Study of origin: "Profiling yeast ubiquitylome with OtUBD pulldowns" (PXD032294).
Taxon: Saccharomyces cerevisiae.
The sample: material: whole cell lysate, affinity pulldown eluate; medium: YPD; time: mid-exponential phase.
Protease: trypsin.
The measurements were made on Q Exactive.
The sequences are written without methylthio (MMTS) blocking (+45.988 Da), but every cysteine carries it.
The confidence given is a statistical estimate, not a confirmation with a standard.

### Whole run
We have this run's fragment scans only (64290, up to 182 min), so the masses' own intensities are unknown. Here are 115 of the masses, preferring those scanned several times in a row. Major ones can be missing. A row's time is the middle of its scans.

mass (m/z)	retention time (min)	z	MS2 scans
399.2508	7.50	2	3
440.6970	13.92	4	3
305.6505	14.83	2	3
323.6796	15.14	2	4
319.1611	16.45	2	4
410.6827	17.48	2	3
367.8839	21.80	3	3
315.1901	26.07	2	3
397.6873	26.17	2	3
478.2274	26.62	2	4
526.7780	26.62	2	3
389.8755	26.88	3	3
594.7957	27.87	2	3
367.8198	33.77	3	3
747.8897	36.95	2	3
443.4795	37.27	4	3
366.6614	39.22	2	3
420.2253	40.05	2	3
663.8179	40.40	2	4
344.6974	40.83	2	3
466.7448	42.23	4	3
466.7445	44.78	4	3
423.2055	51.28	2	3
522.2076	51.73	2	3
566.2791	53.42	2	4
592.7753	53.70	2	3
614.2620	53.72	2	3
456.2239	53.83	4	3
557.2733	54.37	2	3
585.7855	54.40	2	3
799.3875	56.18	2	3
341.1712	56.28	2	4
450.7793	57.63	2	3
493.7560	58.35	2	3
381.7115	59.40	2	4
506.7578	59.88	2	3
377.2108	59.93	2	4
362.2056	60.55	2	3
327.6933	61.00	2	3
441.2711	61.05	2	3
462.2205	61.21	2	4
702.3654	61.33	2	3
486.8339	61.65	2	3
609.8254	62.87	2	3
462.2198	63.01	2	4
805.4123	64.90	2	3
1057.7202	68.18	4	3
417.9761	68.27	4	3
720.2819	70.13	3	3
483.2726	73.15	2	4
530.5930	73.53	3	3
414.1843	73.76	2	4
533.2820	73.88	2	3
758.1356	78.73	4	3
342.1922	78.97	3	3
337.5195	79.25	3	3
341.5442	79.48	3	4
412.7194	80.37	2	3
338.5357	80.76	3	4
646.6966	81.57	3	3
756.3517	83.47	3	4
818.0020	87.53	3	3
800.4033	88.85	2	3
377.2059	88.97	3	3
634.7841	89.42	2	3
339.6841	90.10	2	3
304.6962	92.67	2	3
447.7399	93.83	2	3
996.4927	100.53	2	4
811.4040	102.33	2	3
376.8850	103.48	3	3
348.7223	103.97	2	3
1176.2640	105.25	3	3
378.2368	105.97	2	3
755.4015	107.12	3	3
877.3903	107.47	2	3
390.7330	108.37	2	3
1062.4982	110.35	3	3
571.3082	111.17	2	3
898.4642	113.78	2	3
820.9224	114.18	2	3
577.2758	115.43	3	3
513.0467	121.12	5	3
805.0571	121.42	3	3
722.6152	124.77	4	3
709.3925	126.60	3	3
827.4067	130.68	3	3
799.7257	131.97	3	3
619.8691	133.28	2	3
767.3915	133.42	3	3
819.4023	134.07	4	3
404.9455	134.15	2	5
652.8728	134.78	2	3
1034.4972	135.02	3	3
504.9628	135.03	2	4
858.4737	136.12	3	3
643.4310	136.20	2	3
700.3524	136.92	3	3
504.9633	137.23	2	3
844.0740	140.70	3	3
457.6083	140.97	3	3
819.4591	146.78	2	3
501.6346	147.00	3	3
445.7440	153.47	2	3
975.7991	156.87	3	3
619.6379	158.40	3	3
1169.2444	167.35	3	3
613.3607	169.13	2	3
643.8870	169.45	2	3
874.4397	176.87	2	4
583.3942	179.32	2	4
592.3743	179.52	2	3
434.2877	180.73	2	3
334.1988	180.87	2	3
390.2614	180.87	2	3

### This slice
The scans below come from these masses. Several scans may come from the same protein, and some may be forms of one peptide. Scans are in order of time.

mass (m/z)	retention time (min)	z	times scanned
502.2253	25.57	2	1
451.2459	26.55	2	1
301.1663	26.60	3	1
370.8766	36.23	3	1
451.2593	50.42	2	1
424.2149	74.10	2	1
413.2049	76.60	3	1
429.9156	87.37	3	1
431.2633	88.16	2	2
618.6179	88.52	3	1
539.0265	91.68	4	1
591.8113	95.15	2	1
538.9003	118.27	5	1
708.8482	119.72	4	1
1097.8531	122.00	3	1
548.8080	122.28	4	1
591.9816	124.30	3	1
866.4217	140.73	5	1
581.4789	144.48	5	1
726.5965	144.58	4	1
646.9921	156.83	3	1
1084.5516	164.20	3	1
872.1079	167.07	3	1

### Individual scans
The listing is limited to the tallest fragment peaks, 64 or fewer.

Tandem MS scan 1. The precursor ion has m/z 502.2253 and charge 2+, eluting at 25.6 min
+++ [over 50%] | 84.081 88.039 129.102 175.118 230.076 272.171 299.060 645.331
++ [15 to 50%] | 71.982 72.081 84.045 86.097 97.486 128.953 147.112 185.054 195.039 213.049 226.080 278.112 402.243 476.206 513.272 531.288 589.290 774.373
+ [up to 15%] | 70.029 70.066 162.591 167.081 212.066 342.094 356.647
Suggested sequence: DNENENLR [99%]
Source protein: tRNA(Thr) (cytosine(32)-N(3))-methyltransferase (ABP140, Q08641)
Marked peaks: 84.045 is imm(E-H2O); 86.097 is imm(L/I); 88.039 is a1; 175.118 is y1; 212.066 is b2-H2O; 213.049 is b2-NH3; 230.076 is b2; 342.094 is b3-NH3; 402.243 is y3; 513.272 is y4-H2O; 531.288 is y4; 645.331 is y5; 774.373 is y6

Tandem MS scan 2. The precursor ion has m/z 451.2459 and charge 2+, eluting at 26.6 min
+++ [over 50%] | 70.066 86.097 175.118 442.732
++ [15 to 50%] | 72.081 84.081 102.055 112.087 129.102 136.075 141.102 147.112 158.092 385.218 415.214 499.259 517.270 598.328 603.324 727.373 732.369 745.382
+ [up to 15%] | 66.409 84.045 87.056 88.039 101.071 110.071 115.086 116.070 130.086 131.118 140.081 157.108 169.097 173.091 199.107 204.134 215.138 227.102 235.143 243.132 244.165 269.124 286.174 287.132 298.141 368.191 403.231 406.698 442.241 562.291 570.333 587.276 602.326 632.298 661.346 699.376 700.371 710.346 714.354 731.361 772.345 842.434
Suggested sequence: RLDNVER [99%]
Source protein: V-type proton ATPase subunit a, vacuolar isoform (VPH1, P32563)
Marked peaks: 72.081 is imm(V); 84.045 is imm(E-H2O); 86.097 is imm(L/I); 87.056 is imm(N); 88.039 is imm(D); 102.055 is imm(E); 112.087 is imm(R-NH3); 157.108 is y1-H2O; 158.092 is y1-NH3; 175.118 is y1; 287.132 is y2-NH3; 368.191 is b3-NH3; 385.218 is b3; 403.231 is y3; 442.241 is p-H2O^2; 442.732 is p-NH3^2; 499.259 is b4; 517.270 is y4; 570.333 is a5; 598.328 is b5; 632.298 is y5; 699.376 is a6; 710.346 is b6-NH3; 727.373 is b6; 745.382 is y6

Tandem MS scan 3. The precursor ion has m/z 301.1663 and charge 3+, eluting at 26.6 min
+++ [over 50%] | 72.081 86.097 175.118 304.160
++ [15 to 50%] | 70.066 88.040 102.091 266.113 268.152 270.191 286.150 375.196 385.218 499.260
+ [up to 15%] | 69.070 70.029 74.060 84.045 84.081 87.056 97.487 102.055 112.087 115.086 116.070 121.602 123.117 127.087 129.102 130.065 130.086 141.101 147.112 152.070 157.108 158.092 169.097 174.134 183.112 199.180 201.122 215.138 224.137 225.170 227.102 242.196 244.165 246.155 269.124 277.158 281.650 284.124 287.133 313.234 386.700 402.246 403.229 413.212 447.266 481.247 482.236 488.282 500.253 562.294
Same neutral mass as scan 2, in a different charge state and at about the same time. Shared peaks include that scan's b3, b4, y1 and y3.
Suggested sequence: RLDNVER [99%]
Source protein: V-type proton ATPase subunit a, vacuolar isoform (VPH1, P32563)
Marked peaks: 72.081 is imm(V); 84.045 is imm(E-H2O); 86.097 is imm(L/I); 87.056 is imm(N); 88.040 is imm(D); 102.055 is imm(E); 112.087 is imm(R-NH3); 127.087 is b2-NH3^2; 157.108 is y1-H2O; 158.092 is y1-NH3; 175.118 is y1; 242.196 is a2; 270.191 is b2; 286.150 is y2-H2O; 287.133 is y2-NH3; 304.160 is y2; 385.218 is b3; 403.229 is y3; 481.247 is b4-H2O; 482.236 is b4-NH3; 499.260 is b4

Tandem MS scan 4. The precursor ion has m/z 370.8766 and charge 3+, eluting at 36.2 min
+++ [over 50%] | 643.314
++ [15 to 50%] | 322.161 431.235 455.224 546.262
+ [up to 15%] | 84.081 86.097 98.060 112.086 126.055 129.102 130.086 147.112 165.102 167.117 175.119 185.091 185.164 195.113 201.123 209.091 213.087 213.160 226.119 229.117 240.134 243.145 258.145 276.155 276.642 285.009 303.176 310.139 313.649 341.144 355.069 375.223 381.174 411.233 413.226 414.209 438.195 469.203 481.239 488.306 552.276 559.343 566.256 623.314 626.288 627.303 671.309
Suggested sequence: NKPDPAIVEK [99%]
Source protein: Ribonucleoside-diphosphate reductase small chain 1 (RNR2, P09938)
Marked peaks: 84.081 is imm(K-NH3); 86.097 is imm(L/I); 129.102 is y1-H2O; 130.086 is y1-NH3; 147.112 is y1; 226.119 is b2-NH3; 243.145 is b2; 258.145 is y2-H2O; 276.155 is y2; 276.642 is b5^2; 310.139 is PDP internal; 375.223 is y3; 381.174 is PDPA internal; 438.195 is b4-NH3; 455.224 is b4; 488.306 is y4; 552.276 is b5; 559.343 is y5; 623.314 is b6

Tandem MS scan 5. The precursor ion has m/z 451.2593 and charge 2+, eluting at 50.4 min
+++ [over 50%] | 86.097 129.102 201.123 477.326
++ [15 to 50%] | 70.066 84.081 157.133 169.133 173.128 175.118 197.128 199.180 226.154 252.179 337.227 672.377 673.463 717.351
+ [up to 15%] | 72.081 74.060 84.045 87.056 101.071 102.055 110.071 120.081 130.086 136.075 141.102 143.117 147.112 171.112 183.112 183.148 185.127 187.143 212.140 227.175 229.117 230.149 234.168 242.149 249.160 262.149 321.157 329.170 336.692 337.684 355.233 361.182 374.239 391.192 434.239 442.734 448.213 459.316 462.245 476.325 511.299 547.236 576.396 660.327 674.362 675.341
Suggested sequence: LLQVGESR [85%]
Source protein: Serine/threonine-protein phosphatase PPQ (PPQ1, P32945)
Marked peaks: 72.081 is imm(V); 84.045 is imm(E-H2O); 86.097 is imm(L/I); 101.071 is imm(Q); 102.055 is imm(E); 175.118 is y1; 199.180 is a2; 227.175 is b2; 262.149 is y2; 329.170 is y6-H2O^2; 355.233 is b3; 391.192 is y3; 448.213 is y4; 675.341 is y6

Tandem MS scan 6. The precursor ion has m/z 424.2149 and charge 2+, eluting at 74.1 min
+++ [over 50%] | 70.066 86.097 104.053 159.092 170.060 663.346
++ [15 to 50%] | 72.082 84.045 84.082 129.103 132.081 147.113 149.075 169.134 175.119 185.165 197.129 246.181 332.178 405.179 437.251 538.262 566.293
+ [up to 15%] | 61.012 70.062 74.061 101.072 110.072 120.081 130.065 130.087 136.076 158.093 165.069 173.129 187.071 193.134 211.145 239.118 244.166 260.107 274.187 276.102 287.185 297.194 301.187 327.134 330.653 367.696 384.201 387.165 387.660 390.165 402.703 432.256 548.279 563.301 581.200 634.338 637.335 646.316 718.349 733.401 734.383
Suggested sequence: no peptide assigned

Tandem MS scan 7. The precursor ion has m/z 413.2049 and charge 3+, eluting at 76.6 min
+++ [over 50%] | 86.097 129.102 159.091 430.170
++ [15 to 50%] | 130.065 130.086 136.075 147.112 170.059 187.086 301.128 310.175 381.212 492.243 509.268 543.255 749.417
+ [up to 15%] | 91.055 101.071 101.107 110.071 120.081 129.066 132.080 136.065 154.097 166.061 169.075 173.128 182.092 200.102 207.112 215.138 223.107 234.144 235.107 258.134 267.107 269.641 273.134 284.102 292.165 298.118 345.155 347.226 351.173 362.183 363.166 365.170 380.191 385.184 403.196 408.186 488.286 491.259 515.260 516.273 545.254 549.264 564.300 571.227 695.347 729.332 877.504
Suggested sequence: YHEIWQAYK [99%]
Source protein: Ribonucleoside-diphosphate reductase small chain 1 (RNR2, P09938)
Marked peaks: 86.097 is imm(L/I); 101.071 is imm(Q); 101.107 is imm(K); 110.071 is imm(H); 129.102 is y1-H2O; 130.086 is y1-NH3; 136.075 is imm(Y); 147.112 is y1; 159.091 is imm(W); 200.102 is QA internal; 207.112 is AY-CO internal; 235.107 is AY internal; 267.107 is HE internal; 273.134 is a2; 292.165 is y2-H2O; 301.128 is b2; 310.175 is y2; 362.183 is HEI-H2O internal; 363.166 is QAY internal; 365.170 is b5^2; 380.191 is HEI internal; 381.212 is y3; 430.170 is b3; 491.259 is y4-H2O; 492.243 is y4-NH3; 509.268 is y4; 515.260 is a4; 543.255 is b4; 695.347 is y5; 729.332 is b5

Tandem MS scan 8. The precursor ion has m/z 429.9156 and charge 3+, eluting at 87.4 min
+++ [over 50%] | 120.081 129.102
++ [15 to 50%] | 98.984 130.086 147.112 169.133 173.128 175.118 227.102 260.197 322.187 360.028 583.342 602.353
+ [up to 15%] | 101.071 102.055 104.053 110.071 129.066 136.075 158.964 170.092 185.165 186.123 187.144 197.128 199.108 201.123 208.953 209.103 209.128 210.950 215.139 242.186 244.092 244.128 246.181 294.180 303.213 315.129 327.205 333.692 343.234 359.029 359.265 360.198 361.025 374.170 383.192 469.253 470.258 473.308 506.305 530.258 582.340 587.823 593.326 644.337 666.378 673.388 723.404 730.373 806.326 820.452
Suggested sequence: IKPEFAENVLK [99%]
Source protein: Phosphopantothenate--cysteine ligase CAB2 (CAB2, P40506)
Marked peaks: 102.055 is imm(E); 120.081 is imm(F); 129.102 is y1-H2O; 130.086 is y1-NH3; 147.112 is y1; 242.186 is b2; 260.197 is y2; 315.129 is AEN internal; 327.205 is NVL internal; 359.265 is y3; 374.170 is PEF internal; 473.308 is y4; 587.823 is y10^2; 602.353 is y5; 673.388 is y6; 820.452 is y7

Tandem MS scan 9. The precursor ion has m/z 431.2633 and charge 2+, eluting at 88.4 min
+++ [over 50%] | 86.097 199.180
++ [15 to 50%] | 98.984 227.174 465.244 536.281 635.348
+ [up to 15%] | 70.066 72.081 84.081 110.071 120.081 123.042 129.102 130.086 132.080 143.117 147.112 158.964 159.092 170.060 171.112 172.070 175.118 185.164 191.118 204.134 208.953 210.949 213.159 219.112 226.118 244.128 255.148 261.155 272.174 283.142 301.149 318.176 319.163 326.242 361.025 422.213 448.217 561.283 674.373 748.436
Suggested sequence: LLVAFGNK [99%]
Source protein: Ribonucleoside-diphosphate reductase small chain 1 (RNR2, P09938)
Marked peaks: 72.081 is imm(V); 84.081 is imm(K-NH3); 86.097 is imm(L/I); 120.081 is imm(F); 129.102 is y1-H2O; 130.086 is y1-NH3; 143.117 is VA-CO internal; 147.112 is y1; 171.112 is VA internal; 172.070 is GN internal; 185.164 is LV-CO internal; 191.118 is AF-CO internal; 199.180 is a2; 213.159 is LV internal; 219.112 is AF internal; 227.174 is b2; 244.128 is y2-NH3; 261.155 is y2; 301.149 is y3-NH3; 318.176 is y3; 326.242 is b3; 448.217 is y4-NH3; 465.244 is y4; 536.281 is y5; 635.348 is y6; 748.436 is y7

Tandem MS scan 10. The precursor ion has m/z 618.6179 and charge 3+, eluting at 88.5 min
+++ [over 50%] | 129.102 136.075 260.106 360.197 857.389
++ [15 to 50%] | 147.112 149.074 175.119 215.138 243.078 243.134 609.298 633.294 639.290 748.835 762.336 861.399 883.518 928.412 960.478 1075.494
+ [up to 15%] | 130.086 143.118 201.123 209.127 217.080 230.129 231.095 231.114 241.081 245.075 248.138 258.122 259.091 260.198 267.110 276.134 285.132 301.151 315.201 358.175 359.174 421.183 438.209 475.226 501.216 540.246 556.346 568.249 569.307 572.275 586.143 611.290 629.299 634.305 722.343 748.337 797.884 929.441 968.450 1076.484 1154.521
Suggested sequence: MQVPGEHFAPMGPN(deam)GQR [99%]
Source protein: SED5-binding protein 3 (SFB3, P38810)
Marked peaks: 175.119 is y1; 243.078 is b2-NH3; 260.106 is b2; 267.110 is EH internal; 285.132 is HF internal; 359.174 is b3; 360.197 is y3; 421.183 is PGEH internal; 438.209 is b4-H2O; 475.226 is y4; 568.249 is PGEHF internal; 572.275 is y5; 629.299 is y6; 639.290 is PGEHFA internal; 748.337 is y14^2; 857.389 is y8; 1075.494 is y10; 1076.484 is b10-H2O

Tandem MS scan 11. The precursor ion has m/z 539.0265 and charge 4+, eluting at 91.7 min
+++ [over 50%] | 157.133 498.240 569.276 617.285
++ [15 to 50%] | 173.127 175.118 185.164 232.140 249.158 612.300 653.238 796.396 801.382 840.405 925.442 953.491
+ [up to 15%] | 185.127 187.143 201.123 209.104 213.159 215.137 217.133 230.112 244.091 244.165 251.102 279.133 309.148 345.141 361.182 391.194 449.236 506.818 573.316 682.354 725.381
Suggested sequence: ALTQDVKEETLENIAHEGR [99%]
Source protein: tRNA(Thr) (cytosine(32)-N(3))-methyltransferase (ABP140, Q08641)
Marked peaks: 157.133 is a2; 175.118 is y1; 185.127 is b2; 187.143 is LT-CO internal; 215.137 is LT internal; 230.112 is TQ internal; 232.140 is y2; 244.091 is QD internal; 309.148 is y8^3; 345.141 is TQD internal; 361.182 is y3; 498.240 is y4; 569.276 is y5; 682.354 is y6; 796.396 is y7; 925.442 is y8

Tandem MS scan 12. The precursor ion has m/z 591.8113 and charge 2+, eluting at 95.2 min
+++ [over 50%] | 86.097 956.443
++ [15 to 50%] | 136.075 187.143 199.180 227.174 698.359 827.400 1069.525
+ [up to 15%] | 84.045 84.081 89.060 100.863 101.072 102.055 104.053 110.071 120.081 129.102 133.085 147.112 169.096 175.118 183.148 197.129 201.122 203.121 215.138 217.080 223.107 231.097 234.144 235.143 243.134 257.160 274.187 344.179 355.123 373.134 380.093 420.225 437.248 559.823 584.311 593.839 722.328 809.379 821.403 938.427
Suggested sequence: ILEENFYVR [99%]
Source protein: tRNA(Thr) (cytosine(32)-N(3))-methyltransferase (ABP140, Q08641)
Marked peaks: 84.045 is imm(E-H2O); 86.097 is imm(L/I); 102.055 is imm(E); 120.081 is imm(F); 136.075 is imm(Y); 175.118 is y1; 199.180 is a2; 215.138 is LE-CO internal; 227.174 is b2; 243.134 is LE internal; 257.160 is y2-NH3; 274.187 is y2; 355.123 is EEN-H2O internal; 373.134 is EEN internal; 420.225 is y3-NH3; 437.248 is y3; 584.311 is y4; 698.359 is y5; 827.400 is y6; 938.427 is y7-H2O; 956.443 is y7; 1069.525 is y8

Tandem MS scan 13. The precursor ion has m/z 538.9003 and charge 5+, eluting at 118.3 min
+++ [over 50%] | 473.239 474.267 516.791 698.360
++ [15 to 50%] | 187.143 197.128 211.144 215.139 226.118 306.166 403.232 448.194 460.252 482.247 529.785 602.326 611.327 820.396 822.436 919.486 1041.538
Suggested sequence: PPLPVLNRPQIHTSVTEISHAIDR [60%]
Source protein: Phosphopantothenate--cysteine ligase CAB2 (CAB2, P40506), if the peptide is right
Marked peaks: 306.166 is y5^2; 403.232 is y3; 474.267 is y4; 611.327 is y5; 698.360 is y6; 1041.538 is y9

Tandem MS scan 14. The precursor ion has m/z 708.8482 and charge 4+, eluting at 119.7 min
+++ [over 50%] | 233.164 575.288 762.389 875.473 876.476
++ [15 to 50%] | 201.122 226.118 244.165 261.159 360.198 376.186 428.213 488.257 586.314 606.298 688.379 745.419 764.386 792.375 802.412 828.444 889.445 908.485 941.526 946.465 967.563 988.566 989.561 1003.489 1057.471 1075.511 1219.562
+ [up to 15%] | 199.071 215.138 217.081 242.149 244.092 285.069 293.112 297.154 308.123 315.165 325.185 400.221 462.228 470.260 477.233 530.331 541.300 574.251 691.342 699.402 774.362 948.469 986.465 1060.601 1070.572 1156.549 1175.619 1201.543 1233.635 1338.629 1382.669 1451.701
Suggested sequence: ISGYISTDKYSHVPQVCYGSALQAAK [90%]
Source protein: SED5-binding protein 3 (SFB3, P38810)
Marked peaks: 201.122 is b2; 400.221 is y4-NH3; 530.331 is y5; 691.342 is y13^2; 745.419 is y8; 908.485 is y9; 948.469 is b9-NH3; 1057.471 is y10; 1156.549 is y11; 1451.701 is b13
Probable co-eluting peptide: FLDLSSEISEGGSNLSQGQR, charge 3, m/z 708.68; its peaks: 261.159 is b2; 360.198 is y3; 376.186 is b3; 488.257 is y4; 575.288 is y5; 792.375 is b7; 802.412 is y7; 889.445 is y8; 946.465 is y9; 1003.489 is y10; 1219.562 is y12

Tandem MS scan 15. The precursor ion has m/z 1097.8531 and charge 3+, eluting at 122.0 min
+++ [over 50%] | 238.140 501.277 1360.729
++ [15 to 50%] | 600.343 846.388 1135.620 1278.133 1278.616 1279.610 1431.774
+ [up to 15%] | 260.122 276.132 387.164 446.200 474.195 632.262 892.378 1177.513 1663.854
Suggested sequence: FGASEASSPYGQSMLDMTAPQPTSHIVPTQR [90%]
Source protein: SED5-binding protein 3 (SFB3, P38810)
Marked peaks: 276.132 is b3; 446.200 is PYGQ internal; 474.195 is b5-H2O; 501.277 is y4; 600.343 is y5; 632.262 is b7-H2O; 1135.620 is y10; 1278.133 is y23^2; 1360.729 is y12; 1431.774 is y13; 1663.854 is y15

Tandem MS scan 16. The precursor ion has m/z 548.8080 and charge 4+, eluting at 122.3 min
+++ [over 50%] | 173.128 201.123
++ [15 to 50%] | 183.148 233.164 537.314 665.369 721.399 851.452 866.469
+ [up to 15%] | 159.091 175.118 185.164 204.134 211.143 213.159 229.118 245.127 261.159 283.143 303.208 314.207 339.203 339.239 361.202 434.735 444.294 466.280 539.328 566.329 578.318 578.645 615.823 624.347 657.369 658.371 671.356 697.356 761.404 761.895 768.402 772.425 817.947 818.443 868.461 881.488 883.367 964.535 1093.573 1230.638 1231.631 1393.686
Suggested sequence: TVLFPIKYHEIWQAYKR [99%]
Source protein: Ribonucleoside-diphosphate reductase small chain 1 (RNR2, P09938)
Marked peaks: 159.091 is imm(W); 173.128 is a2; 175.118 is y1; 183.148 is PI-CO internal; 185.164 is VL-CO internal; 201.123 is b2; 211.143 is PI internal; 213.159 is VL internal; 233.164 is LF-CO internal; 245.127 is FP internal; 261.159 is LF internal; 314.207 is b3; 339.239 is PIK internal; 466.280 is y3; 537.314 is y4; 615.823 is y9^2; 665.369 is y5; 697.356 is y10^2; 761.404 is y11^2; 768.402 is PIKYHE internal; 817.947 is y12^2; 818.443 is y12^2+i; 851.452 is y6; 866.469 is y13^2; 964.535 is y7; 1093.573 is y8; 1230.638 is y9; 1393.686 is y10

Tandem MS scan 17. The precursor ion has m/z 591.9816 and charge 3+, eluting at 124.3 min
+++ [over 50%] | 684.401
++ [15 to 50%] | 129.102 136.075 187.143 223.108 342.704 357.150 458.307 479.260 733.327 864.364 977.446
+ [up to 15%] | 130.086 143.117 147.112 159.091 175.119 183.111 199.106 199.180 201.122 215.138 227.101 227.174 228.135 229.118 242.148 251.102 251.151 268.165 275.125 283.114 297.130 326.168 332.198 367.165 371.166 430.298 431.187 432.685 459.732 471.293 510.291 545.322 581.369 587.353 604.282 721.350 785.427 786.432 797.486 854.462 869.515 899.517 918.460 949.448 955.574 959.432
Suggested sequence: HHSIEEMIIPEVIAR [99%]
Source protein: Phosphopantothenate--cysteine ligase CAB2 (CAB2, P40506)
Marked peaks: 175.119 is y1; 183.111 is SI-H2O internal; 199.106 is PE-CO internal; 199.180 is II-CO internal; 201.122 is SI internal; 227.101 is PE internal; 227.174 is II internal; 229.118 is b4-H2O^2; 275.125 is b2; 326.168 is PEV internal; 342.704 is y6^2; 367.165 is b6^2; 432.685 is b7^2; 458.307 is y4; 510.291 is PEVIA internal; 587.353 is y5; 604.282 is b5; 684.401 is y6; 733.327 is b6; 797.486 is y7; 864.364 is b7; 949.448 is a8; 959.432 is b8-H2O; 977.446 is b8

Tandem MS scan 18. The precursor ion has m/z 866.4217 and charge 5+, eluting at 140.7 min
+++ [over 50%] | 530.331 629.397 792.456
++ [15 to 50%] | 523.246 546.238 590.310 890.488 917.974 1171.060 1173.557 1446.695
Suggested sequence: LKPNAPFQYEGPFHVQETM(ox)DFPYKPEANNEYVLLER as its M+1 isotope [50%]
Source protein: Membrane-anchored lipid-binding protein LAM6 (LAM6, Q08001), if the peptide is right
Marked peaks: 530.331 is y4; 629.397 is y5; 792.456 is y6; 917.974 is y15^2; 1173.557 is b20^2; 1446.695 is y12

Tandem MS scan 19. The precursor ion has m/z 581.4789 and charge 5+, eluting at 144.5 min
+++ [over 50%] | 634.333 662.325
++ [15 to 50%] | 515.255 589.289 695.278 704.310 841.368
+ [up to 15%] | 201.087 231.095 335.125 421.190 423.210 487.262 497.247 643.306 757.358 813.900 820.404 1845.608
Suggested sequence: RAEASFWTAEEIDLSKDIHDWNNR [60%]
Source protein: Ribonucleoside-diphosphate reductase small chain 1 (RNR2, P09938), if the peptide is right
Marked peaks: 201.087 is AE internal; 421.190 is y6^2; 487.262 is a5; 497.247 is b5-H2O; 515.255 is b5; 589.289 is y4; 634.333 is a6; 662.325 is b6; 704.310 is y5; 841.368 is y6

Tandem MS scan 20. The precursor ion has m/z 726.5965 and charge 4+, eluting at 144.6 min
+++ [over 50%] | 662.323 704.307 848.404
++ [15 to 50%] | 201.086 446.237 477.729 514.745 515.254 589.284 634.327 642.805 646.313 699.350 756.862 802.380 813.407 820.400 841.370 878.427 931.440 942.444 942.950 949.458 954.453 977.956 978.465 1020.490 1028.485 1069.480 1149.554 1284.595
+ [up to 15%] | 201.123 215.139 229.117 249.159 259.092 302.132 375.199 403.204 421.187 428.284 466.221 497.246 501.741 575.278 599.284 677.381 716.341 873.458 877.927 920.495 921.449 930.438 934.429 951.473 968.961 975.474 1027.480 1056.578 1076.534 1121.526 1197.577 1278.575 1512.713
Suggested sequence: RAEASFWTAEEIDLSKDIHDWNNR [99%]
Source protein: Ribonucleoside-diphosphate reductase small chain 1 (RNR2, P09938)
Marked peaks: 201.086 is AE internal; 201.123 is LS internal; 229.117 is ID internal; 259.092 is EE internal; 302.132 is TAE internal; 403.204 is y3; 421.187 is y6^2; 466.221 is b8-H2O^2; 477.729 is y7^2; 497.246 is b5-H2O; 501.741 is b9-H2O^2; 515.254 is b5; 575.278 is b10^2; 589.284 is y4; 599.284 is y9^2; 634.327 is a6; 642.805 is y10^2; 662.323 is b6; 699.350 is y11^2; 704.307 is y5; 756.862 is y12^2; 813.407 is y13^2; 841.370 is y6; 848.404 is b7; 877.927 is y14^2; 878.427 is y14^2+i; 931.440 is b8-H2O; 942.444 is y15^2; 942.950 is y15^2+i; 949.458 is b8; 954.453 is y7; 968.961 is y16-H2O^2; 975.474 is b17^2; 977.956 is y16^2; 978.465 is y16^2+i; 1020.490 is b9; 1028.485 is y17^2; 1069.480 is y8; 1121.526 is y18^2; 1197.577 is y9; 1278.575 is b11; 1284.595 is y10; 1512.713 is y12

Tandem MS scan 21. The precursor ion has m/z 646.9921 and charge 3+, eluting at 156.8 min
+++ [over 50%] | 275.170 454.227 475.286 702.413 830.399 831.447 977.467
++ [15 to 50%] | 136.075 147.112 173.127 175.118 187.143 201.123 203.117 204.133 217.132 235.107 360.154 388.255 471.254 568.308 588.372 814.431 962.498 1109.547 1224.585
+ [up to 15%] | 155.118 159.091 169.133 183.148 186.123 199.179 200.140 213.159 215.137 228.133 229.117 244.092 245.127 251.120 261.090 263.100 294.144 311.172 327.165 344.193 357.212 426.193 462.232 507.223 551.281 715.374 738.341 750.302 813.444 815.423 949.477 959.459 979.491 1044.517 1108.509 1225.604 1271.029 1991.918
Suggested sequence: KVENPFDFMENISLAGK [99%]
Source protein: Ribonucleoside-diphosphate reductase small chain 1 (RNR2, P09938)
Marked peaks: 147.112 is y1; 173.127 is IS-CO internal; 186.123 is y2-H2O; 200.140 is NI-CO internal; 201.123 is IS internal; 204.133 is y2; 217.132 is PF-CO internal; 228.133 is NI internal; 229.117 is VE internal; 235.107 is FD-CO internal; 244.092 is EN internal; 245.127 is PF internal; 261.090 is ME internal; 263.100 is FD internal; 275.170 is y3; 357.212 is b3; 360.154 is PFD internal; 388.255 is y4; 454.227 is b4-NH3; 471.254 is b4; 475.286 is y5; 507.223 is PFDF internal; 551.281 is b5-NH3; 568.308 is b5; 588.372 is y6; 702.413 is y7; 715.374 is b6; 813.444 is y8-H2O; 814.431 is y8-NH3; 830.399 is b7; 831.447 is y8; 949.477 is a8; 959.459 is b8-H2O; 962.498 is y9; 977.467 is b8; 1108.509 is b9; 1224.585 is y11

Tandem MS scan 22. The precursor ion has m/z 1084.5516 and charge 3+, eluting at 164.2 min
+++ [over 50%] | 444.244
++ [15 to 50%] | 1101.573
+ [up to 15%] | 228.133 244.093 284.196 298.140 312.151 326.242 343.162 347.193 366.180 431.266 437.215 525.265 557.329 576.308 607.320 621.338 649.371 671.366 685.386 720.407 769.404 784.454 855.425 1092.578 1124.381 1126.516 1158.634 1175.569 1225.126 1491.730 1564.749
Suggested sequence: VLAFFAASDGIVNENLVENFSTEVQIPEAK [90%]
Source protein: Ribonucleoside-diphosphate reductase small chain 1 (RNR2, P09938)
Marked peaks: 228.133 is NL internal; 244.093 is NE internal; 284.196 is b3; 298.140 is PEA internal; 343.162 is VNE internal; 347.193 is y3; 366.180 is AFF internal; 431.266 is b4; 437.215 is AFFA internal; 444.244 is y4; 557.329 is y5; 649.371 is b6; 685.386 is y6; 720.407 is b7; 784.454 is y7; 1092.578 is b11; 1101.573 is y10; 1491.730 is y13

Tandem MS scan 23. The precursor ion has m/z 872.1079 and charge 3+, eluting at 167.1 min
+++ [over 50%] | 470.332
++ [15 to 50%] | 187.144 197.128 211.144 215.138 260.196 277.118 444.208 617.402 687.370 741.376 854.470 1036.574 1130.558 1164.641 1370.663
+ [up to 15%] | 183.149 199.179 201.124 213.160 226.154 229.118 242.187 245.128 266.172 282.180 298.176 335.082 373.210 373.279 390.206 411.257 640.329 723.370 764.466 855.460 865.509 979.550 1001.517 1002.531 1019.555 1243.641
Suggested sequence: KDAEPVTIFEIGCGAGNTFFPILK as its M+1 isotope [99%]
Source protein: tRNA(Thr) (cytosine(32)-N(3))-methyltransferase (ABP140, Q08641)
Marked peaks: 183.149 is PI-CO internal; 187.144 is y3^2; 197.128 is PV internal; 201.124 is VT internal; 211.144 is PI internal; 215.138 is TI internal; 242.187 is y2-H2O; 245.128 is FP internal; 260.196 is y2; 277.118 is FE internal; 298.176 is PVT internal; 335.082 is GCGA internal; 373.279 is y3; 411.257 is PVTI internal; 444.208 is b4; 470.332 is y4; 617.402 is y5; 640.329 is b6; 687.370 is PVTIFE internal; 723.370 is b7-H2O; 741.376 is b7; 764.466 is y6; 854.470 is b8; 865.509 is y7; 979.550 is y8; 1001.517 is b9; 1019.555 is y9-NH3; 1036.574 is y9; 1130.558 is b10; 1164.641 is y11; 1243.641 is b11; 1370.663 is y13

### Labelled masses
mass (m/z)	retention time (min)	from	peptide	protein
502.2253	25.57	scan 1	DNENENLR	ABP140
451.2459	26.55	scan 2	RLDNVER	VPH1
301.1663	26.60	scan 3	RLDNVER	VPH1
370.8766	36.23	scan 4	NKPDPAIVEK	RNR2
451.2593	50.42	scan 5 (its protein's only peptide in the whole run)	LLQVGESR	PPQ1 (rests on one peptide)
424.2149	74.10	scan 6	unknown	-
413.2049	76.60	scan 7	YHEIWQAYK	RNR2
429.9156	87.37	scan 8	IKPEFAENVLK	CAB2
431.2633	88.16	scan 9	LLVAFGNK	RNR2
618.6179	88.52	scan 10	MQVPGEHFAPMGPN(deam)GQR	SFB3
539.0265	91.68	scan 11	ALTQDVKEETLENIAHEGR	ABP140
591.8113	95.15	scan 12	ILEENFYVR	ABP140
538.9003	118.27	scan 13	PPLPVLNRPQIHTSVTEISHAIDR (uncertain)	CAB2, if the peptide is right
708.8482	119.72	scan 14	ISGYISTDKYSHVPQVCYGSALQAAK	SFB3
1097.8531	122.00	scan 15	FGASEASSPYGQSMLDMTAPQPTSHIVPTQR	SFB3
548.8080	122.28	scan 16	TVLFPIKYHEIWQAYKR	RNR2
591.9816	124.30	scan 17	HHSIEEMIIPEVIAR	CAB2
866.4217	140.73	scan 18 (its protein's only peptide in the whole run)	LKPNAPFQYEGPFHVQETM(ox)DFPYKPEANNEYVLLER as its M+1 isotope (uncertain)	LAM6, if the peptide is right (rests on one peptide)
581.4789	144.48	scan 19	RAEASFWTAEEIDLSKDIHDWNNR (uncertain)	RNR2, if the peptide is right
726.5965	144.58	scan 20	RAEASFWTAEEIDLSKDIHDWNNR	RNR2
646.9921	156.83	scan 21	KVENPFDFMENISLAGK	RNR2
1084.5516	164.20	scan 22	VLAFFAASDGIVNENLVENFSTEVQIPEAK	RNR2
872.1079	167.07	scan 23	KDAEPVTIFEIGCGAGNTFFPILK as its M+1 isotope	ABP140

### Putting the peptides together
- Scans 1, 11, 12 and 23: 4 peptides of tRNA(Thr) (cytosine(32)-N(3))-methyltransferase (ABP140, Q08641). These scans cover residues 290-308, 430-461 and 563-571 of its 628 residues.
- Scans 4, 7, 9, 16, 20, 21 and 22: 7 peptides of Ribonucleoside-diphosphate reductase small chain 1 (RNR2, P09938). These scans cover residues 86-125, 137-166, 289-298, 338-345 and 349-365 of its 399 residues. Scan 19 may belong here too.
- Scans 8 and 17: 2 peptides of Phosphopantothenate--cysteine ligase CAB2 (CAB2, P40506). These scans cover residues 152-162 and 336-350 of its 365 residues. Scan 13 may belong here too.
- Scans 10, 14 and 15: 3 peptides of SED5-binding protein 3 (SFB3, P38810). These scans cover residues 98-128, 248-264 and 396-421 of its 929 residues.